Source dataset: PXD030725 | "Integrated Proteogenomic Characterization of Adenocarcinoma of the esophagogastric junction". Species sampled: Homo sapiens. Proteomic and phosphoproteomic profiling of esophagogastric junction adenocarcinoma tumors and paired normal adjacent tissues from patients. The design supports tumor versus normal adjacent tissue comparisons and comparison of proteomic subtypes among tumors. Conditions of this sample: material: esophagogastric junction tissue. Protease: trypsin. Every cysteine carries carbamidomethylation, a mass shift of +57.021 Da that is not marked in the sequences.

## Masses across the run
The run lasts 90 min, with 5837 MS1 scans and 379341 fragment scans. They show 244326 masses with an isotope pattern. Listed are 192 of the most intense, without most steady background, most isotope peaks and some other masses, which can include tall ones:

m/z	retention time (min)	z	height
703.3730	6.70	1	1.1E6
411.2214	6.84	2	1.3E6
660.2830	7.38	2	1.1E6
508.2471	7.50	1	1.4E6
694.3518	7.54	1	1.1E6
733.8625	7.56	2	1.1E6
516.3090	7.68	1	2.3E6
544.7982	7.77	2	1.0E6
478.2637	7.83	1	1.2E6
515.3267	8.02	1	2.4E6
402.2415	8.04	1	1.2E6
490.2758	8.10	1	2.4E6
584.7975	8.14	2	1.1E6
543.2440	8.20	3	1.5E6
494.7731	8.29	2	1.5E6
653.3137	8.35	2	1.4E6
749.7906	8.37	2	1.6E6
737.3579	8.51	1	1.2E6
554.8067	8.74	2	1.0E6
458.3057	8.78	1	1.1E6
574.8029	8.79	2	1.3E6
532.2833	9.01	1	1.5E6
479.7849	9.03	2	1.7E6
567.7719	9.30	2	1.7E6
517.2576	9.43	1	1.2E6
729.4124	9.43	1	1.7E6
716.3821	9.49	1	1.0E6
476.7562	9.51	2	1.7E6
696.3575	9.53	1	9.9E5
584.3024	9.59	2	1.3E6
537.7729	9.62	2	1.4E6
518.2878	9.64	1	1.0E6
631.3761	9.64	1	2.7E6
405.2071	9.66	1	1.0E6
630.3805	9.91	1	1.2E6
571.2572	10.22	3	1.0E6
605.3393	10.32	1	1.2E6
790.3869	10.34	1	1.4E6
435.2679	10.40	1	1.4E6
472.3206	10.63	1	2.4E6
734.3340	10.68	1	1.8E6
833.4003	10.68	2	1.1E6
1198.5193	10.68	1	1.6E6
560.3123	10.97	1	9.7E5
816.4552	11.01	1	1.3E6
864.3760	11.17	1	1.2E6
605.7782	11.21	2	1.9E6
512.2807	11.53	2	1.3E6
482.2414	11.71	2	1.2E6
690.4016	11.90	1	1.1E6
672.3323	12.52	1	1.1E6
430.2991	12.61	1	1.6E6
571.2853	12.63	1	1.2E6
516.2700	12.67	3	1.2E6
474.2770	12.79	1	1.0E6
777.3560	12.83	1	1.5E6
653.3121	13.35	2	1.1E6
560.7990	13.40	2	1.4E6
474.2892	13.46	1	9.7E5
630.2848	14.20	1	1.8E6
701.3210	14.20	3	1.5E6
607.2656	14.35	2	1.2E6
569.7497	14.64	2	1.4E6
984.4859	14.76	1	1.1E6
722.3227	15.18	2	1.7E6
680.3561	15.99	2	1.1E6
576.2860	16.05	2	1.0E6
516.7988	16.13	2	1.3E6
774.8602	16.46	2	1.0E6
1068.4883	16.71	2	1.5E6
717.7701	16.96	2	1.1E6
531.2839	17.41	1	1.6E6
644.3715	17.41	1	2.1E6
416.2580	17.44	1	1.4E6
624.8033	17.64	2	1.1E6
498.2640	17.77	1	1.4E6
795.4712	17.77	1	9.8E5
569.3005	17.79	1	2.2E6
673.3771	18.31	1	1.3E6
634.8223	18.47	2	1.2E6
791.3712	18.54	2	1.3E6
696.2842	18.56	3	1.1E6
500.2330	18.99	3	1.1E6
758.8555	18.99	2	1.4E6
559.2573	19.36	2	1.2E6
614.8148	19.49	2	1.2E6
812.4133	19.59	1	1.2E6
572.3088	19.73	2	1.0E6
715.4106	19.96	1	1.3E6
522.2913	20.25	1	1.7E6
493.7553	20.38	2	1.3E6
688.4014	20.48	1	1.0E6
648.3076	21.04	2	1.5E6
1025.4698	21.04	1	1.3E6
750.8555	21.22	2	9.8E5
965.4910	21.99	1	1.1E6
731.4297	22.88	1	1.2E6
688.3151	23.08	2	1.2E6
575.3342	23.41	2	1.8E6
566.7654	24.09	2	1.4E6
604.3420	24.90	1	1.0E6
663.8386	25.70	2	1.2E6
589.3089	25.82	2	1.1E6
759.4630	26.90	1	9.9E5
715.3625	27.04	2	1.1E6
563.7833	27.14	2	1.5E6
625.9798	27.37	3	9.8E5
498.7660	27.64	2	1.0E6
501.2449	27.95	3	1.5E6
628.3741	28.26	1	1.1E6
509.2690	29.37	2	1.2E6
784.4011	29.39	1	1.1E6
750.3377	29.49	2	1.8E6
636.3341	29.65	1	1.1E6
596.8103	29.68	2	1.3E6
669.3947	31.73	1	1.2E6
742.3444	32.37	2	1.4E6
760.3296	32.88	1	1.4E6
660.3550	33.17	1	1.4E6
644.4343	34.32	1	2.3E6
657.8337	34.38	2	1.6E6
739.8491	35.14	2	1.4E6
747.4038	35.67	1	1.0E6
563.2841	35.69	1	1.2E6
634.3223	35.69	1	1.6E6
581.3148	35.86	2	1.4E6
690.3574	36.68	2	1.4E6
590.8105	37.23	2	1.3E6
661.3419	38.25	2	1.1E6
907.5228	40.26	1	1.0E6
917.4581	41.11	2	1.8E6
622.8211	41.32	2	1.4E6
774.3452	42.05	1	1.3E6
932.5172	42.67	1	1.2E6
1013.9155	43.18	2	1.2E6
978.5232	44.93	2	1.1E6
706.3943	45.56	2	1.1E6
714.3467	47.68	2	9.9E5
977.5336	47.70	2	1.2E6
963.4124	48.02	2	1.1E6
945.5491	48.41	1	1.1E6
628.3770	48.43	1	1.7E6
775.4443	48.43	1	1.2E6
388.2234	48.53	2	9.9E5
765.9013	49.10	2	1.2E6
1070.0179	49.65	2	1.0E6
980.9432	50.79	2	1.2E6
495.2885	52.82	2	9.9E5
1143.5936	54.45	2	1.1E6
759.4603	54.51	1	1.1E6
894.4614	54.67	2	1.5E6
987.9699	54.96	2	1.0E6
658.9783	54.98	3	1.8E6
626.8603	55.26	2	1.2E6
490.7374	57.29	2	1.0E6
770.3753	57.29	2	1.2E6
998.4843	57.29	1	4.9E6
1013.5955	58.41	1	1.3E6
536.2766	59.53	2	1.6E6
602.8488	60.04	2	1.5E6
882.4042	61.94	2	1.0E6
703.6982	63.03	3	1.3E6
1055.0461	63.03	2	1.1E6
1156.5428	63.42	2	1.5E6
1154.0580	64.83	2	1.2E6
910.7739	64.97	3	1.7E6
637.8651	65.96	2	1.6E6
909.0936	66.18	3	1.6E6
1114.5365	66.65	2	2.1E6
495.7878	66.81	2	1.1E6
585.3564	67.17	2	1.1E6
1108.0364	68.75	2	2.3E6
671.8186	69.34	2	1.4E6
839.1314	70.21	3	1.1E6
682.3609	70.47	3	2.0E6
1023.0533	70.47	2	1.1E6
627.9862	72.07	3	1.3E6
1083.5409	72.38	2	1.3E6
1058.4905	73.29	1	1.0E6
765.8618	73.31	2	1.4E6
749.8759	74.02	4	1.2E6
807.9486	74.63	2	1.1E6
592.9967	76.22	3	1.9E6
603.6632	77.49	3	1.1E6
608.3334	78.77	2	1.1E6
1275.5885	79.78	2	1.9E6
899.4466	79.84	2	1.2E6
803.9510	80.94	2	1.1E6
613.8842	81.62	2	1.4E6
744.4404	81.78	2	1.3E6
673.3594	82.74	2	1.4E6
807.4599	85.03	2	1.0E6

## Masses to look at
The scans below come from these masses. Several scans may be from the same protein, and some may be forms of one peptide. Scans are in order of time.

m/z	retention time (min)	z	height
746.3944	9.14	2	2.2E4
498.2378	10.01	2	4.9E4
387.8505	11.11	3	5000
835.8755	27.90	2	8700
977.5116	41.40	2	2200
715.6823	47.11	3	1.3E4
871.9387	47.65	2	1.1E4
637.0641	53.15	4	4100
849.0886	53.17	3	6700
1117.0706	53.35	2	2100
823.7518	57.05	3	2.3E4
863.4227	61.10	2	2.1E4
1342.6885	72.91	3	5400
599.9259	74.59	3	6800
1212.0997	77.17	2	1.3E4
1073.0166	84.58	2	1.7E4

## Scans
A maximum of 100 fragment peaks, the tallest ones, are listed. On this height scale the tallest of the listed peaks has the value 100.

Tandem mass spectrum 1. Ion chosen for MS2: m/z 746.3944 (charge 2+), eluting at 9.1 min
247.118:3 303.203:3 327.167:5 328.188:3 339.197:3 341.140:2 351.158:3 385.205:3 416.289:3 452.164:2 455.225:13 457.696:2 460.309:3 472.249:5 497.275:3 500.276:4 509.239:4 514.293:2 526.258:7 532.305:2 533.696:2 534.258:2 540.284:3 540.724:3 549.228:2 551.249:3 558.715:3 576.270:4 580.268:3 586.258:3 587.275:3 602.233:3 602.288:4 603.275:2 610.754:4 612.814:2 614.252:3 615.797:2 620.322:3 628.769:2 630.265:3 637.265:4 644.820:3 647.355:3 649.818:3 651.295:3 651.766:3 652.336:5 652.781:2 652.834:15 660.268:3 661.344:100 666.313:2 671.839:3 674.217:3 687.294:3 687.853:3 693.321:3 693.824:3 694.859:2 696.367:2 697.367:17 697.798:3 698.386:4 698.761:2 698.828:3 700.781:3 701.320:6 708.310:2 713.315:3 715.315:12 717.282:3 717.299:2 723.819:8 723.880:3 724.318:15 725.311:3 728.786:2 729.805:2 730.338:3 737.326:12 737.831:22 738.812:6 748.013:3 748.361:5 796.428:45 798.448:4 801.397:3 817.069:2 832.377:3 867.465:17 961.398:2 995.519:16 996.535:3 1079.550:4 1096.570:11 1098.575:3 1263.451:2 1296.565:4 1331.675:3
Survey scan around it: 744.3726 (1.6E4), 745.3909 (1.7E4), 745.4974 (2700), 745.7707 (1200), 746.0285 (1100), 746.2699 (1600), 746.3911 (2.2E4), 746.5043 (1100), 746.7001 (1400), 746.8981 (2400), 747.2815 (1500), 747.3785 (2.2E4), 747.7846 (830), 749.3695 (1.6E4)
What each peak is: no assignments
Top hit: unassigned

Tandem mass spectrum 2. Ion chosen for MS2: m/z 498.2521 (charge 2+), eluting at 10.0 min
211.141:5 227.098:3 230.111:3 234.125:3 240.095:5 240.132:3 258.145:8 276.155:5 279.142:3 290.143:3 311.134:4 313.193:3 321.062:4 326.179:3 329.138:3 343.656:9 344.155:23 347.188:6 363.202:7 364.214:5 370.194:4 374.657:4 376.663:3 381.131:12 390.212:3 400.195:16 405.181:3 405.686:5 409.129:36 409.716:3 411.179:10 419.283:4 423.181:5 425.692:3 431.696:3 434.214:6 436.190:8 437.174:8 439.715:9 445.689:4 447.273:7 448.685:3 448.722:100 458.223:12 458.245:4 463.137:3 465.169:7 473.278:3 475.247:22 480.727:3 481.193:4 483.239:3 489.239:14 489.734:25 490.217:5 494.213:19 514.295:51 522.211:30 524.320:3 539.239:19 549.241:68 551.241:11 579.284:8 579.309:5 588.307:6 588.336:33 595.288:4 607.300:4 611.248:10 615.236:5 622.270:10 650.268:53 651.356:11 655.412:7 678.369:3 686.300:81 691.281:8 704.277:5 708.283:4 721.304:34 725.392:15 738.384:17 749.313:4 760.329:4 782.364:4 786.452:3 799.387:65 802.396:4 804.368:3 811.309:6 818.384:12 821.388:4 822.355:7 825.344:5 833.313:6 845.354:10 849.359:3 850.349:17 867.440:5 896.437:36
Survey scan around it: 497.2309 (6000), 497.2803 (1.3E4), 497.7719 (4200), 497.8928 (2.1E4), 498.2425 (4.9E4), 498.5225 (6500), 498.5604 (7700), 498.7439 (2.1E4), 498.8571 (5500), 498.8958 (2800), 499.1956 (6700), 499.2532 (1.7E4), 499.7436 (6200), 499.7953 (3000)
What each peak is: y2 290.14; y4 549.24; y5 686.30; y5 2+ 343.66; y6 799.39; y6 2+ 400.20; y7 896.44; y7 2+ 448.72; b4 447.27; b5 607.30; b7 821.39; y6-NH3 782.36; y7-H2O 2+ 439.72; p-NH3 2+ 489.73; int(LHC) 411.18
Top hit: VPLHCVDR
ID confidence: firm
Other possibilities: none
Source protein: Nucleoporin Nup43 (NUP43, Q8NFH3)

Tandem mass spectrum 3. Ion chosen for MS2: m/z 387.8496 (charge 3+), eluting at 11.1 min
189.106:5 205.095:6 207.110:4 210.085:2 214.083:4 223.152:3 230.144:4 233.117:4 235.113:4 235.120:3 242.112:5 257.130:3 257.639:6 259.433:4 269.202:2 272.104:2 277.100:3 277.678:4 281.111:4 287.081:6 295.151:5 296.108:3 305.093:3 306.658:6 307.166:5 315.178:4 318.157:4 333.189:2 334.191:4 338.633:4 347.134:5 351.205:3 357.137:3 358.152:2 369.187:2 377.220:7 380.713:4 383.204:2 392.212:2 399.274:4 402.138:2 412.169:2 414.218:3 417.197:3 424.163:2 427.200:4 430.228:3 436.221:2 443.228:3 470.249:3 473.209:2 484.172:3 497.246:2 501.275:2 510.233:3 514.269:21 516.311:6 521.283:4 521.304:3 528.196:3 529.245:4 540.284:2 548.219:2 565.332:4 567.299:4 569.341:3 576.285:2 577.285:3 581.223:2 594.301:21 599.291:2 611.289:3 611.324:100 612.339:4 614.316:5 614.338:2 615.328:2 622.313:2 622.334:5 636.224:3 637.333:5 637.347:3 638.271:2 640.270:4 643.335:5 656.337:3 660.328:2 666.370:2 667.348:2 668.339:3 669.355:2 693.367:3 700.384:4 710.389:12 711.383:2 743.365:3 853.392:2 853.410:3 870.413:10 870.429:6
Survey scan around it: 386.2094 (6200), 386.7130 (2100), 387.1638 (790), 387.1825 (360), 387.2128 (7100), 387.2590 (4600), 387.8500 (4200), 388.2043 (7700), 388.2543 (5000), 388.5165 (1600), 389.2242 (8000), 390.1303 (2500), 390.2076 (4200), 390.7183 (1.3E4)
What each peak is: y3 377.22; y4 514.27; y4 2+ 257.64; y5 611.32; y6 710.39; y7 870.43; b2 205.10; y4-NH3 497.25; y5-NH3 594.30; y6-NH3 693.37; y7-NH3 853.39; y7-NH3 2+ 427.20; int(SCV) 347.13
Top hit: FGSCVPHTTR
ID confidence: firm
Other possibilities: none
Source protein: Disks large homolog 1 (DLG1, Q12959) (or a close relative)

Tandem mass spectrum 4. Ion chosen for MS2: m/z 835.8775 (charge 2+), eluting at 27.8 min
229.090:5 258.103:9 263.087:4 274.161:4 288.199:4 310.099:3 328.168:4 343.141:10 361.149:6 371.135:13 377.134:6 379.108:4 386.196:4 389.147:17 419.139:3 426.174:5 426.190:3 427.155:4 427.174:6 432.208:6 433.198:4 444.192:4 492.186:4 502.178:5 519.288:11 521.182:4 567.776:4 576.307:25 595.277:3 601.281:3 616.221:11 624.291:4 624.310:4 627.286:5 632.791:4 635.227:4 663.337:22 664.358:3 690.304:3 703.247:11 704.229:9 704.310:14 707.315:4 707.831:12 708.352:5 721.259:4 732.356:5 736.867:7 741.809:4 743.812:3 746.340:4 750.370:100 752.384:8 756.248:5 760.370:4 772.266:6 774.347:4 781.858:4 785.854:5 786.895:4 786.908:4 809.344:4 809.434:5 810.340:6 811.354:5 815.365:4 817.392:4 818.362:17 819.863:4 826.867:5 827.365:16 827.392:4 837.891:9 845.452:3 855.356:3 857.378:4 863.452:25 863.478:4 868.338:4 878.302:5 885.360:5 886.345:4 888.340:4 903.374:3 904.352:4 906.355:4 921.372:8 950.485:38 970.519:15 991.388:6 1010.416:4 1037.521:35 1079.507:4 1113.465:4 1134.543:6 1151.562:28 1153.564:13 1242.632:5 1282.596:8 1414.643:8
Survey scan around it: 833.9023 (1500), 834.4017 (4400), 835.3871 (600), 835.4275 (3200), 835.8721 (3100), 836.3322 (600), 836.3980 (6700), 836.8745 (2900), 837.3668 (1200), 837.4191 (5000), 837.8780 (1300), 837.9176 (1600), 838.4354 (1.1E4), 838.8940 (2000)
What each peak is: y2 288.20; y5 519.29; y6 576.31; y7 663.34; y8 750.37; y9 863.45; y10 950.49; y11 1037.52; y12 1151.56; y13 1282.60; y14 2+ 707.32; b2 258.10; b3 389.15; b6 721.26; b8 921.37; y8-H2O 732.36; y12-NH3 1134.54; y12-NH3 2+ 567.78; y13-H2O 2+ 632.79; b3-H2O 371.14; b4-H2O 502.18; b5-H2O 616.22; b6-H2O 703.25; b6-NH3 704.23; b8-H2O 903.37; b8-NH3 904.35; b9-NH3 991.39; a3 361.15; p-H2O 2+ 826.87; p-NH3 2+ 827.37; int(MM) 263.09
Top hit: EQMMNSSISSGSGSLR
ID confidence: firm
Other possibilities: none
Source protein: Disks large homolog 1 (DLG1, Q12959)

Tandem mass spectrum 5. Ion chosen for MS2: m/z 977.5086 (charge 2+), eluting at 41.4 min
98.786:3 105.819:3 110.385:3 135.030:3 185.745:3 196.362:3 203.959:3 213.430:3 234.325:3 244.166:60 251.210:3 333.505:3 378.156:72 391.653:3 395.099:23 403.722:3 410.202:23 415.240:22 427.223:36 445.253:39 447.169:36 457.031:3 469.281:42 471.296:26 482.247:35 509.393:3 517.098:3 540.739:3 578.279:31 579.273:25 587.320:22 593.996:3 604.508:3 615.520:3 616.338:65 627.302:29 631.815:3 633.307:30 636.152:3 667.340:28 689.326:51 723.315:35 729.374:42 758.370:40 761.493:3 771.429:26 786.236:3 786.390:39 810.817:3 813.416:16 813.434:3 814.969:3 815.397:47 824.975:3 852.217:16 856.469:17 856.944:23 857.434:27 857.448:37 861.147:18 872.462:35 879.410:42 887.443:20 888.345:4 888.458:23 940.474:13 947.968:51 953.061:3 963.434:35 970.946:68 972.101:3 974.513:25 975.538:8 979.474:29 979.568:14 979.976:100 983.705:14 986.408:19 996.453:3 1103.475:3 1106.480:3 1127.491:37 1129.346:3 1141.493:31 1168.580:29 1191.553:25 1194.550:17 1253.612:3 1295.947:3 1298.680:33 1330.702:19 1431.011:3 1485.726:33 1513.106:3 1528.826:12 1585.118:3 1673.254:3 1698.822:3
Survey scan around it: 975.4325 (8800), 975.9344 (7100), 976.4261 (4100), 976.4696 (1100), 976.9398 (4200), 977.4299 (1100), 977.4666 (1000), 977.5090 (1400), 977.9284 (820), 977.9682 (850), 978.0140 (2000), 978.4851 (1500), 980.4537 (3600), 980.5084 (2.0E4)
What each peak is: y2 244.17; y5 469.28; y6 616.34; y20 2+ 856.94; b4 427.22; b14 1168.58; b17 1485.73; b4-NH3 410.20; y20 2+ isotope 857.45
Top hit: LQQGAGAGAGGAQTGLFPGAPK
ID confidence: good
Other possibilities: none
Source protein: Zinc finger protein ZFPM1 (ZFPM1, Q8IX07)

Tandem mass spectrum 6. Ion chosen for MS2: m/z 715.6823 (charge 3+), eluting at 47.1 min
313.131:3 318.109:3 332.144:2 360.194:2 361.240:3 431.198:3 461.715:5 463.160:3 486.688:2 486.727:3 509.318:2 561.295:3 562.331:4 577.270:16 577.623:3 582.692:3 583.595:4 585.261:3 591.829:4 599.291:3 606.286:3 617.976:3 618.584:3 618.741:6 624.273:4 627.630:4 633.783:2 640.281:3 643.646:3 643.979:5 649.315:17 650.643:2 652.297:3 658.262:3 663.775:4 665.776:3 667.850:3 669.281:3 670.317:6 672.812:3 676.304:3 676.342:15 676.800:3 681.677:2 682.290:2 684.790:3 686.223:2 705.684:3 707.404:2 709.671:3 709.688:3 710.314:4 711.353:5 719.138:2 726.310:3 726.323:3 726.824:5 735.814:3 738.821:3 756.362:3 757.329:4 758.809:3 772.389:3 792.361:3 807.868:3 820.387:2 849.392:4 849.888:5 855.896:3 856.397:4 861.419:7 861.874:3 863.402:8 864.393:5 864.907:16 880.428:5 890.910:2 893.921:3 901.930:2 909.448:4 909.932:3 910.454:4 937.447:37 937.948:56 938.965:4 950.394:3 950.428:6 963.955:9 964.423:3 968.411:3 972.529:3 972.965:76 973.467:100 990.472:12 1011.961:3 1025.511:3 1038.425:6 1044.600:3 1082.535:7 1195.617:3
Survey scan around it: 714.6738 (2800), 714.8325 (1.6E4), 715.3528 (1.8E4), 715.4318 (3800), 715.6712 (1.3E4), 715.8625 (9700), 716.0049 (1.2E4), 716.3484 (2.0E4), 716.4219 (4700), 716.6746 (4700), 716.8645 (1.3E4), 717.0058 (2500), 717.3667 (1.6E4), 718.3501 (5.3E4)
What each peak is: y3 361.24; y9 1025.51; y10 1082.54; y11 1195.62; y14 2+ 772.39; y16 2+ 880.43; y18 2+ 937.45; y19 2+ 972.97; b10 950.43; y19-H2O 2+ 963.96; b15-H2O 2+ 710.31; p-H2O 3+ 709.69; y18 2+ isotope 937.95; y19 2+ isotope 973.47
Top hit: SIAGGTDNPHIGDDSSIFITK
ID confidence: good
Other possibilities: none
Source protein: Disks large homolog 1 (DLG1, Q12959)

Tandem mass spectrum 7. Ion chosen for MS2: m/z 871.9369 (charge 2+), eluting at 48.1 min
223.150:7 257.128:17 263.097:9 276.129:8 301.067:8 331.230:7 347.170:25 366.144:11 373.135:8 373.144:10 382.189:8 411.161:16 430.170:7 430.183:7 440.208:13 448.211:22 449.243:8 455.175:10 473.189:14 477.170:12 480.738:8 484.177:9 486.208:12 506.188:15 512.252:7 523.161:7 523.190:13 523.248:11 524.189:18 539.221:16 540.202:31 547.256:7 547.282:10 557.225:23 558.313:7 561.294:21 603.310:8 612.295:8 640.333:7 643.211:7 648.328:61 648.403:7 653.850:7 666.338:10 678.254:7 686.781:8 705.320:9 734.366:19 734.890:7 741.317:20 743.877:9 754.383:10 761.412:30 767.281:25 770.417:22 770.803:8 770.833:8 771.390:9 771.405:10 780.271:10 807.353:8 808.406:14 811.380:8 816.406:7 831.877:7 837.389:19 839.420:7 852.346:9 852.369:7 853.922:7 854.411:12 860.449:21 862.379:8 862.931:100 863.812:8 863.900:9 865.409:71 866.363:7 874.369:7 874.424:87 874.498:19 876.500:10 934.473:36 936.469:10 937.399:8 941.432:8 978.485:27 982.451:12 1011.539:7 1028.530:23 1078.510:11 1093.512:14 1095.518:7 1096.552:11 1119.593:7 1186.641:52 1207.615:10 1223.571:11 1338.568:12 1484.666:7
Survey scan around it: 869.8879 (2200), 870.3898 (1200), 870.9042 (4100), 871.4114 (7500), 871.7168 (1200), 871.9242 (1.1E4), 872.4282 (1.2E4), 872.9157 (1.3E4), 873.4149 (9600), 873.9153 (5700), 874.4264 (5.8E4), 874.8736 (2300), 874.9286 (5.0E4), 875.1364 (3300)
What each peak is: y3 347.17; y4 448.21; y5 561.29; y6 648.33; y7 761.41; y8 874.50; y11 1186.64; y14 2+ 743.88; b2 257.13; b5 557.23; b7 741.32; b9 982.45; b4-NH3 411.16; b5-H2O 539.22; b5-NH3 540.20; b8-NH3 852.35; b10-NH3 1078.51; p-H2O 2+ 862.93
Top hit: QQGNEPSQILSLTGDR
ID confidence: firm
Other possibilities: none
Source protein: Nucleoporin Nup43 (NUP43, Q8NFH3)

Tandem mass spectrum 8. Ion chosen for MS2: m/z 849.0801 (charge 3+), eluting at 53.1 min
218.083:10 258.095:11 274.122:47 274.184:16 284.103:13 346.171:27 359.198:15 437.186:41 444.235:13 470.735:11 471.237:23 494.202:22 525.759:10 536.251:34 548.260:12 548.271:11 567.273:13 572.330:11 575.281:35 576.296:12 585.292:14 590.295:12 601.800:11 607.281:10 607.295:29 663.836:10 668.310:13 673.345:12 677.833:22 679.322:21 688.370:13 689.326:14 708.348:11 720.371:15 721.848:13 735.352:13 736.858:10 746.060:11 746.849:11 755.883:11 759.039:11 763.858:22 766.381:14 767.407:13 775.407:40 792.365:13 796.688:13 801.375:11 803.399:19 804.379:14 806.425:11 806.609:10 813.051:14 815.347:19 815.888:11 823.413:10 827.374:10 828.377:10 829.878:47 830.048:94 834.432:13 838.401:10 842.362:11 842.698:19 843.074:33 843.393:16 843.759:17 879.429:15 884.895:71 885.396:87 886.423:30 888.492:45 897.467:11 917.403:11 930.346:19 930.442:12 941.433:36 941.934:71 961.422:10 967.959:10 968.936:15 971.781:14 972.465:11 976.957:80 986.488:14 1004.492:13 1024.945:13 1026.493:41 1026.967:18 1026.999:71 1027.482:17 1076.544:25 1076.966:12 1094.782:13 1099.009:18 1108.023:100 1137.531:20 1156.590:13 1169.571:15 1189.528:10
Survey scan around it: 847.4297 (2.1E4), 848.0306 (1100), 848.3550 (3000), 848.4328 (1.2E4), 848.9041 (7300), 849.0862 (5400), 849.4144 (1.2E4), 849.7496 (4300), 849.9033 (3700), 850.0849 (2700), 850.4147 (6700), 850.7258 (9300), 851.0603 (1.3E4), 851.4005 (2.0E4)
What each peak is: y2 274.18; y5 688.37; y6 775.41; y7 888.49; y9 1076.54; y15 2+ 803.40; b8 2+ 470.74; b11 1169.57; b11 2+ 585.29; b13 2+ 677.83; b14 2+ 735.35; b15 2+ 763.86; y13-H2O 2+ 708.35; y19-NH3 2+ 1026.49; b10-NH3 2+ 548.27; b11-H2O 2+ 576.30; b19-H2O 2+ 976.96; p-H2O 3+ 843.07; p-NH3 3+ 843.39; y19-NH3 2+ isotope 1027.00
Top hit: HPNQQHVVATGGQDGMLSIWDVR
ID confidence: good
Other possibilities: none
Source protein: Nucleoporin Nup43 (NUP43, Q8NFH3)

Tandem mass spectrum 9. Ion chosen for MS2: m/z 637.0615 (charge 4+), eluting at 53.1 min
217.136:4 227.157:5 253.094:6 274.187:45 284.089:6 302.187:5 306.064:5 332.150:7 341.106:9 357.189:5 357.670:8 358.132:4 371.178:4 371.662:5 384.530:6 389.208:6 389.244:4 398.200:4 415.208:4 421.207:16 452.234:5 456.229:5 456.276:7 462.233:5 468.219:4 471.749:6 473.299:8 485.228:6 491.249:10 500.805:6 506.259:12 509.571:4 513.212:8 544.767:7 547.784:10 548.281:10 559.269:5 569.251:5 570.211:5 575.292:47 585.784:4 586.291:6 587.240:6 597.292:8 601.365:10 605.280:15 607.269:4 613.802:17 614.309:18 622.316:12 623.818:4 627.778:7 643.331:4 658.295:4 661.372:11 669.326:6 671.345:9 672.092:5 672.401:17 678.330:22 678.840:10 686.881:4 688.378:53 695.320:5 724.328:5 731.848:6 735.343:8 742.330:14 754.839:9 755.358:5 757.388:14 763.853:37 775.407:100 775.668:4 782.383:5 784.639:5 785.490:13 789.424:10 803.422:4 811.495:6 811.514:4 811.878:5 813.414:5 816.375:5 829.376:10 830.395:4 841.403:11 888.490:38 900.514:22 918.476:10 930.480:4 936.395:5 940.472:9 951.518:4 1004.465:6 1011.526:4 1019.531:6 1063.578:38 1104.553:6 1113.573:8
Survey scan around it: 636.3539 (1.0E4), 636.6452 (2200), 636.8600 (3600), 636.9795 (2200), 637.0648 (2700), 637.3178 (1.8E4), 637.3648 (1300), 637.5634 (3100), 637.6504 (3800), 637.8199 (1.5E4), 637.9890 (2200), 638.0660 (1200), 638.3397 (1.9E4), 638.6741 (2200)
The same neutral mass as scan 8, at another charge and at about the same time. The peaks in common include that scan's b14 2+, b15 2+, y2, y5, y6 and y7.
What each peak is: y2 274.19; y3 389.21; y4 575.29; y5 688.38; y6 775.41; y7 888.49; y8 1019.53; b5 605.28; b6 742.33; b7 841.40; b7 2+ 421.21; b8 940.47; b9 1011.53; b9 2+ 506.26; b12 2+ 613.80; b14 2+ 735.34; b15 2+ 763.85; b15 3+ 509.57; b16 2+ 829.38; y5-NH3 671.35; y6-H2O 757.39; b6-H2O 724.33; b8-NH3 2+ 462.23; b10-H2O 2+ 547.78; b13-NH3 2+ 669.33; b15-H2O 2+ 754.84; a7 813.41; int(GGQD) 358.13; int(PNQQ) 468.22; b10-H2O 2+ isotope 548.28; b12 2+ isotope 614.31
Top hit: HPNQQHVVATGGQDGMLSIWDVR
ID confidence: firm
Other possibilities: none
Source protein: Nucleoporin Nup43 (NUP43, Q8NFH3)

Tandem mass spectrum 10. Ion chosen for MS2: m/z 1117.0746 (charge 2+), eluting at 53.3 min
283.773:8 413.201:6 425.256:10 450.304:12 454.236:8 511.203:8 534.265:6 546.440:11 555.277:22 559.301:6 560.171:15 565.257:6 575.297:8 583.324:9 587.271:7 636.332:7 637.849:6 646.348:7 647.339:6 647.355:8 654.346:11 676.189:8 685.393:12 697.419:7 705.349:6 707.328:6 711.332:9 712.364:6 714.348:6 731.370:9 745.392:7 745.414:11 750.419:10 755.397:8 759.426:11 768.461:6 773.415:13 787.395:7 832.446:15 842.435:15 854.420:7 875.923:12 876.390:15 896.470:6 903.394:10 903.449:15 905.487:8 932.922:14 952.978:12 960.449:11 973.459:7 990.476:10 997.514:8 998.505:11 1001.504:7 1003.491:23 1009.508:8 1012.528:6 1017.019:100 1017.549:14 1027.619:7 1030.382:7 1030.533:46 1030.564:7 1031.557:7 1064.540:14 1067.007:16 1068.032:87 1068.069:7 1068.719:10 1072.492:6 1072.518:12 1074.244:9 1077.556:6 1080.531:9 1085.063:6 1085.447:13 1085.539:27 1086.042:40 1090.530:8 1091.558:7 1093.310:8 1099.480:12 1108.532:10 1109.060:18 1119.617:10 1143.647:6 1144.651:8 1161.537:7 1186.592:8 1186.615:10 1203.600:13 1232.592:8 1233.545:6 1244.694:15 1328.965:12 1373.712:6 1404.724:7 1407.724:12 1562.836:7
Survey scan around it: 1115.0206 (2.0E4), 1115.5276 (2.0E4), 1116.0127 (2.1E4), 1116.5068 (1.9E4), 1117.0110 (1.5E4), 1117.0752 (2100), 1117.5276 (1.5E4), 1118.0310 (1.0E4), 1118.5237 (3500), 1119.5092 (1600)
What each peak is: y5 559.30; y6 646.35; y7 759.43; y10 1030.53; y11 1143.65; y12 1244.69; y13 1373.71; y20 2+ 1017.02; b8 773.42; b11 1090.53; b12 1203.60; y10-H2O 1012.53; y21-H2O 2+ 1064.54; b5-H2O 454.24; b6-H2O 555.28; b7-H2O 654.35; b8-H2O 755.40; b9-H2O 842.44; b11-H2O 1072.52; a8 745.41; int(PSVE) 413.20; y11 isotope 1144.65
Top hit: SLPSSTVTSETLPSSLSPSVEK
ID confidence: good
Other possibilities: none
Source protein: Disks large homolog 1 (DLG1, Q12959)

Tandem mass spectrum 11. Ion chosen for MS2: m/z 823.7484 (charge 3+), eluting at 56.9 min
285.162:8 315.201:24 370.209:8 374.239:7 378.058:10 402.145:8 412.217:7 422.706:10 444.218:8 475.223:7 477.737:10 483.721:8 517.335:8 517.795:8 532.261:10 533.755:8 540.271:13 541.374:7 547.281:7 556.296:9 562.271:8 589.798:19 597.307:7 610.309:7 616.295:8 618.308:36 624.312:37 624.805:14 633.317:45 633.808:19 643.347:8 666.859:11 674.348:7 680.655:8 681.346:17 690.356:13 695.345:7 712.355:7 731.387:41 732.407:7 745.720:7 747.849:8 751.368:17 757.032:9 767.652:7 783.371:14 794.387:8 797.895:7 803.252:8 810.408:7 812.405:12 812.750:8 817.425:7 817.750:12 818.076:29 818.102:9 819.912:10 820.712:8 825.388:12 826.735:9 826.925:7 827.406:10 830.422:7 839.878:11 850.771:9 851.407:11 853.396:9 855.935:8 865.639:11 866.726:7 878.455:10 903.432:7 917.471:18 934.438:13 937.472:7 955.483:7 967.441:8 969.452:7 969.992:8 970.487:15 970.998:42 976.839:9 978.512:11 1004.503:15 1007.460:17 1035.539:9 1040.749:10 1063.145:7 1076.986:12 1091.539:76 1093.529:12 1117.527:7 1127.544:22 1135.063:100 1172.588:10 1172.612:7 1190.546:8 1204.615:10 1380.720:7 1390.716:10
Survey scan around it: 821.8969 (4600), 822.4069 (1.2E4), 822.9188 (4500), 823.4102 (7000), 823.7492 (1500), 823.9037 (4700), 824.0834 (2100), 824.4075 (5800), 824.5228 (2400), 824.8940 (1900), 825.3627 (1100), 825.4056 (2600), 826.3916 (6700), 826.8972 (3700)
What each peak is: y3 315.20; y6 618.31; y7 731.39; y8 917.47; y9 1004.50; y10 1091.54; y11 1204.62; y13 1390.72; y18 2+ 970.49; y21 2+ 1135.06; b10 2+ 540.27; b12 2+ 633.32; b18 2+ 969.99; y4-H2O 412.22; y12-H2O 2+ 643.35; y14-NH3 2+ 751.37; y15-NH3 2+ 819.91; b9-NH3 934.44; b12-H2O 2+ 624.31; b12-NH3 2+ 624.81; b13-NH3 2+ 681.35; b21-H2O 2+ 1117.53; p-H2O 3+ 817.75; p-NH3 3+ 818.08
Top hit: SISNQANVHQSVISSWLSTDPAK
ID confidence: firm
Other possibilities: none
Source protein: Nucleoporin Nup43 (NUP43, Q8NFH3)

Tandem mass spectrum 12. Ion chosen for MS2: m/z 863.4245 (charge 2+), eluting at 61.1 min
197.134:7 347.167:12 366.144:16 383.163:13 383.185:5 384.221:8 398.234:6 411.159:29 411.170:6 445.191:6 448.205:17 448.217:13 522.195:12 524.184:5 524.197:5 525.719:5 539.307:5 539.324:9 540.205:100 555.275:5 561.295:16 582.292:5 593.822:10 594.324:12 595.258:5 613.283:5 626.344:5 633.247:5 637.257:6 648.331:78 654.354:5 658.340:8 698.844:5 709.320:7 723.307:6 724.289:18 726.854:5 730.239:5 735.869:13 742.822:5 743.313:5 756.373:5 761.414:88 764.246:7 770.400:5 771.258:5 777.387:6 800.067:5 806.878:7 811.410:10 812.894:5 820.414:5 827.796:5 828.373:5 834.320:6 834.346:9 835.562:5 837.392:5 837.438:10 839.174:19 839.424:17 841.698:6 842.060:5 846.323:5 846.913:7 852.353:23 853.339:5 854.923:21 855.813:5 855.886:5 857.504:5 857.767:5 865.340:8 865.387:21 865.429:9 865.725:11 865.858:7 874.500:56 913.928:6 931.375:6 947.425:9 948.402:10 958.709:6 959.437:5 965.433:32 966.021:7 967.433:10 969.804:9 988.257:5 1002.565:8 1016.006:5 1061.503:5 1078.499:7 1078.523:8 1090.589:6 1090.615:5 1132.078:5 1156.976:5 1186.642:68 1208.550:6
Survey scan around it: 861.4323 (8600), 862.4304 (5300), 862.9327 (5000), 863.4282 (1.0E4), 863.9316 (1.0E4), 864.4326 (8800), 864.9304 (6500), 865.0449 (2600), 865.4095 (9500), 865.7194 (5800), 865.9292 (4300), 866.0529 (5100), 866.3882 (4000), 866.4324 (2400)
Compared with scan 7, the neutral mass is about 17.02 Da lighter. Shared peaks include scan 7's y3, y4, y5, y6, y7, y8 and y11. Moved by the same mass: that scan's b5 to 540.21, b7 to 724.29, b9 to 965.43.
What each peak is: y3 347.17; y4 448.22; y5 561.30; y6 648.33; y7 761.41; y8 874.50; y9 1002.57; y11 1186.64; y11 2+ 593.82; y12 2+ 658.34; b4 411.16; b5 540.21; b6 637.26; b7 724.29; b8 852.35; b9 965.43; b10 1078.52; b5-H2O 522.20; b8-H2O 834.35; b9-H2O 947.43; b9-NH3 948.40; y11 2+ isotope 594.32
Top hit: [-17.0265]-QQGNEPSQILSLTGDR
ID confidence: firm
Other possibilities: none
Source protein: Nucleoporin Nup43 (NUP43, Q8NFH3)

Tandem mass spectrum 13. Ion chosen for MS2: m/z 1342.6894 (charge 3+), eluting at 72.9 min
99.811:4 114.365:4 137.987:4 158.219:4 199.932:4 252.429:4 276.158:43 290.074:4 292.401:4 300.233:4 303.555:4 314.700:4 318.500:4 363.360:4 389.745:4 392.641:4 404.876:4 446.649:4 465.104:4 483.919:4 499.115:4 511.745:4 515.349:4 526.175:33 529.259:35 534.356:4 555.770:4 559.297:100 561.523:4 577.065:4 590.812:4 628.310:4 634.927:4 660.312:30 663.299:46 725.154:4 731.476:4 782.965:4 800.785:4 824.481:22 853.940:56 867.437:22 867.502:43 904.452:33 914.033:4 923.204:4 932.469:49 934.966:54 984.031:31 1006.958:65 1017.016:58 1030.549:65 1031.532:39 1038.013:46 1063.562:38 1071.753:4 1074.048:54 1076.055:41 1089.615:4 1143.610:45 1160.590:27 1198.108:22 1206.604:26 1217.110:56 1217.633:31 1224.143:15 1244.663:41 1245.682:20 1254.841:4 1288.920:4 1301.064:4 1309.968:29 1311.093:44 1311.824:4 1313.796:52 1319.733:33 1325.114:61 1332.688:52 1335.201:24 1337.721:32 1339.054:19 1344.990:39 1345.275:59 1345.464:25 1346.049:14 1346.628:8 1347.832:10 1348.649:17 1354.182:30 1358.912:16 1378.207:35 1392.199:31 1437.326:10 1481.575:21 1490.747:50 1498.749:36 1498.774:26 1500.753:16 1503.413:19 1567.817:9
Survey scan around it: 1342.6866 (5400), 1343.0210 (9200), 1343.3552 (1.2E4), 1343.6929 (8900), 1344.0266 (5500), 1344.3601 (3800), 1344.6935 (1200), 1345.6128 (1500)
What each peak is: y2 276.16; y10 1030.55; y11 1143.61; y12 1244.66; y20 2+ 1017.02; y23 2+ 1160.59; y24 2+ 1217.11; b5 529.26; b10 1063.56; b15 2+ 853.94; b28 2+ 1498.75; b17-NH3 2+ 932.47; b23-H2O 2+ 1224.14
Top hit: SKPSEPIQPVNTWEISSLPSSTVTSETLPSSLSPSVEK
ID confidence: tentative
Other possibilities: none
Source protein: Disks large homolog 1 (DLG1, Q12959), if the peptide is right

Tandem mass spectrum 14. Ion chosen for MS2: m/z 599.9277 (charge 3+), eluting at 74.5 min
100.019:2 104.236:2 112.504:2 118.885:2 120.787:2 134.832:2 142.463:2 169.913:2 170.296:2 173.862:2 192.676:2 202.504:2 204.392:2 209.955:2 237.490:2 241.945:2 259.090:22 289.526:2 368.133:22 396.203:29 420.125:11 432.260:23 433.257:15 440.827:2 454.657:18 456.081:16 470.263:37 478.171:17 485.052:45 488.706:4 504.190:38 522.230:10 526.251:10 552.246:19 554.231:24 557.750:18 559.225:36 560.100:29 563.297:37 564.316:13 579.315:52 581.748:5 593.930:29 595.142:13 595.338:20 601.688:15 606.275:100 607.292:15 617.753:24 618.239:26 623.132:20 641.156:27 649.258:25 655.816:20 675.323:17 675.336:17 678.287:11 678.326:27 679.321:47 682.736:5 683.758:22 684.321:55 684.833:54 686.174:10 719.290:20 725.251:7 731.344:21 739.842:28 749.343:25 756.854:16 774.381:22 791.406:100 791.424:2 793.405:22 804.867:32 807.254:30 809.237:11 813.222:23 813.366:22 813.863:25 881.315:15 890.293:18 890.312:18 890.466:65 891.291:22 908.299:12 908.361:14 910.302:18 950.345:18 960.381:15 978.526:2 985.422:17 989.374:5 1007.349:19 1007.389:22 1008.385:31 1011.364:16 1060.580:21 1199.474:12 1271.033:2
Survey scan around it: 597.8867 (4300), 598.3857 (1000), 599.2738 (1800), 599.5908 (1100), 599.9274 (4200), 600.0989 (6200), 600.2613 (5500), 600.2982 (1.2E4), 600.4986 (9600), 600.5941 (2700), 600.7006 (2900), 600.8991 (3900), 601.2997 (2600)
What each peak is: y5 563.30; y7 791.41; y7 2+ 396.20; b10 1007.39; y7-NH3 774.38; b10-H2O 989.37; p-H2O 3+ 593.93
Top hit: GTSDISDESDDIEISSK
ID confidence: tentative
Other possibilities: none
Source protein: DNA excision repair protein ERCC-6-like 2 (ERCC6L2, Q5T890), if the peptide is right

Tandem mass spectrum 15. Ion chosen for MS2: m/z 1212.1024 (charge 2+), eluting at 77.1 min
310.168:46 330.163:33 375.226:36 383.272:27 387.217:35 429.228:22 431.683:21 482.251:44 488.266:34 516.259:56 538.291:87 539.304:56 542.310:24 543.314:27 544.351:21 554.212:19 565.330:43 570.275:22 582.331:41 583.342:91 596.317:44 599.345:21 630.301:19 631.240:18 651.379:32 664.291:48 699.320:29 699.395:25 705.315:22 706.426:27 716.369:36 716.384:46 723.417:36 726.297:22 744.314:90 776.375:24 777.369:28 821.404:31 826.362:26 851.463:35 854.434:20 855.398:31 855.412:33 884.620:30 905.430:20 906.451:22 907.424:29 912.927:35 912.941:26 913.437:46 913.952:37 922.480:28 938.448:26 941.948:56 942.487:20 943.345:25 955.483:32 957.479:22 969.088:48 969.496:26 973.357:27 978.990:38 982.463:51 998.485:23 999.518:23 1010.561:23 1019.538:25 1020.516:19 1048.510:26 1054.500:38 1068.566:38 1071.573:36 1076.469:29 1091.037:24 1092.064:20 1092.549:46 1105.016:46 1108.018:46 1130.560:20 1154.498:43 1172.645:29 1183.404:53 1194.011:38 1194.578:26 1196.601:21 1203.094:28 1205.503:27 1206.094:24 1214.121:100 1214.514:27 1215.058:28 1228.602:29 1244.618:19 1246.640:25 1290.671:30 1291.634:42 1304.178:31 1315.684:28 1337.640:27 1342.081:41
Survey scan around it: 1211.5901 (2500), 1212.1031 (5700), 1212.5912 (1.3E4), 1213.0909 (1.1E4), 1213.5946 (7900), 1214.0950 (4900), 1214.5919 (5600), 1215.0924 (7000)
What each peak is: y3 375.23; y4 538.29; y5 651.38; y7 851.46; y8 922.48; y16 2+ 912.94; y20 2+ 1105.02; b3 330.16; b4 429.23; b5 542.31; b6 599.35; b9 969.50; b10 1068.57; b11 1228.60; y9-NH3 1020.52; y12-H2O 1337.64; y15-H2O 2+ 855.40; p-H2O 2+ 1203.09; y16 2+ isotope 913.44
Top hit: TLDVLGPCLVCGTDAEAIYVTR
ID confidence: firm
Other possibilities: none
Source protein: Nucleoporin Nup43 (NUP43, Q8NFH3)

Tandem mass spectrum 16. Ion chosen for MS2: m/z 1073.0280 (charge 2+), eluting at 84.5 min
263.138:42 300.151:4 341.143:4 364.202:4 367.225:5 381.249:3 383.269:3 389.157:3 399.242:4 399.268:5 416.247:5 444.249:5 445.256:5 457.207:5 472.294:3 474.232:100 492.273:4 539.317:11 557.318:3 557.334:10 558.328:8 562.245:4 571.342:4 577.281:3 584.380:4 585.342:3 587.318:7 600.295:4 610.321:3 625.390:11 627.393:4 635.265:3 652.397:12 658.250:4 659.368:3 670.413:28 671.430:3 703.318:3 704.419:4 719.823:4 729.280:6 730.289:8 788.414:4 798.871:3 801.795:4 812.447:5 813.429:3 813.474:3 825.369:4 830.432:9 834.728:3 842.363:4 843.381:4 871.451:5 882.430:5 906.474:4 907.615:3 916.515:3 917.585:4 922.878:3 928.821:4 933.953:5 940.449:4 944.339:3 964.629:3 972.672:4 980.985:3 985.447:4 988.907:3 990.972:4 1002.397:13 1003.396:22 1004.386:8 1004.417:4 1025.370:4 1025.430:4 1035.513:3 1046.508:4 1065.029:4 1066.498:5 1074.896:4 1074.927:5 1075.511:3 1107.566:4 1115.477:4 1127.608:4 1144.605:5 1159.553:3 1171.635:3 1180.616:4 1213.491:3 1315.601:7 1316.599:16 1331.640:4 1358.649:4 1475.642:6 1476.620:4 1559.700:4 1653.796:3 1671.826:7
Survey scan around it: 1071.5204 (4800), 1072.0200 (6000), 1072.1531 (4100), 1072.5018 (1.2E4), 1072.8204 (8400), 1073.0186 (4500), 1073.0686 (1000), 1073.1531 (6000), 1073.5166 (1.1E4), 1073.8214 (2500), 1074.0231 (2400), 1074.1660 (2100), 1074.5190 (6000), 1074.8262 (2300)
What each peak is: no assignments
Top hit: unassigned

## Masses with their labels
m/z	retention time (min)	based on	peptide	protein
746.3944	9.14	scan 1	no label	-
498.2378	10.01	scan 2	VPLHCVDR	NUP43
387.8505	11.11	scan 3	FGSCVPHTTR	DLG1 (or a close relative)
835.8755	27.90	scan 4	EQMMNSSISSGSGSLR	DLG1
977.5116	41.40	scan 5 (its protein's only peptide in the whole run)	LQQGAGAGAGGAQTGLFPGAPK	ZFPM1 (rests on one peptide)
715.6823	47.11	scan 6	SIAGGTDNPHIGDDSSIFITK	DLG1
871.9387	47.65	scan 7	QQGNEPSQILSLTGDR	NUP43
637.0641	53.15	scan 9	HPNQQHVVATGGQDGMLSIWDVR	NUP43
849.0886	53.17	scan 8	HPNQQHVVATGGQDGMLSIWDVR	NUP43
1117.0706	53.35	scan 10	SLPSSTVTSETLPSSLSPSVEK	DLG1
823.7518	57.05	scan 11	SISNQANVHQSVISSWLSTDPAK	NUP43
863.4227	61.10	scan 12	[-17.0265]-QQGNEPSQILSLTGDR	NUP43
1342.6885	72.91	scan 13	SKPSEPIQPVNTWEISSLPSSTVTSETLPSSLSPSVEK (uncertain)	DLG1, if the peptide is right
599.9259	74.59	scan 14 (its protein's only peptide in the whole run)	GTSDISDESDDIEISSK (uncertain)	ERCC6L2, if the peptide is right (rests on one peptide)
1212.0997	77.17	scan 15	TLDVLGPCLVCGTDAEAIYVTR	NUP43
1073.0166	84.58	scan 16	no label	-

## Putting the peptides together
- Scans 2, 7, 8, 9, 11, 12 and 15: 5 peptides of Nucleoporin Nup43 (NUP43, Q8NFH3). These scans cover residues 202-248, 315-337 and 355-376 of its 380 residues.
- Scans 3, 4, 6 and 10: 4 peptides of Disks large homolog 1 (DLG1, Q12959). These scans cover residues 86-107, 237-257, 562-577 and 739-748 of its 904 residues. 1 of the peptides could also come from a close relative. Scan 13 may belong here too.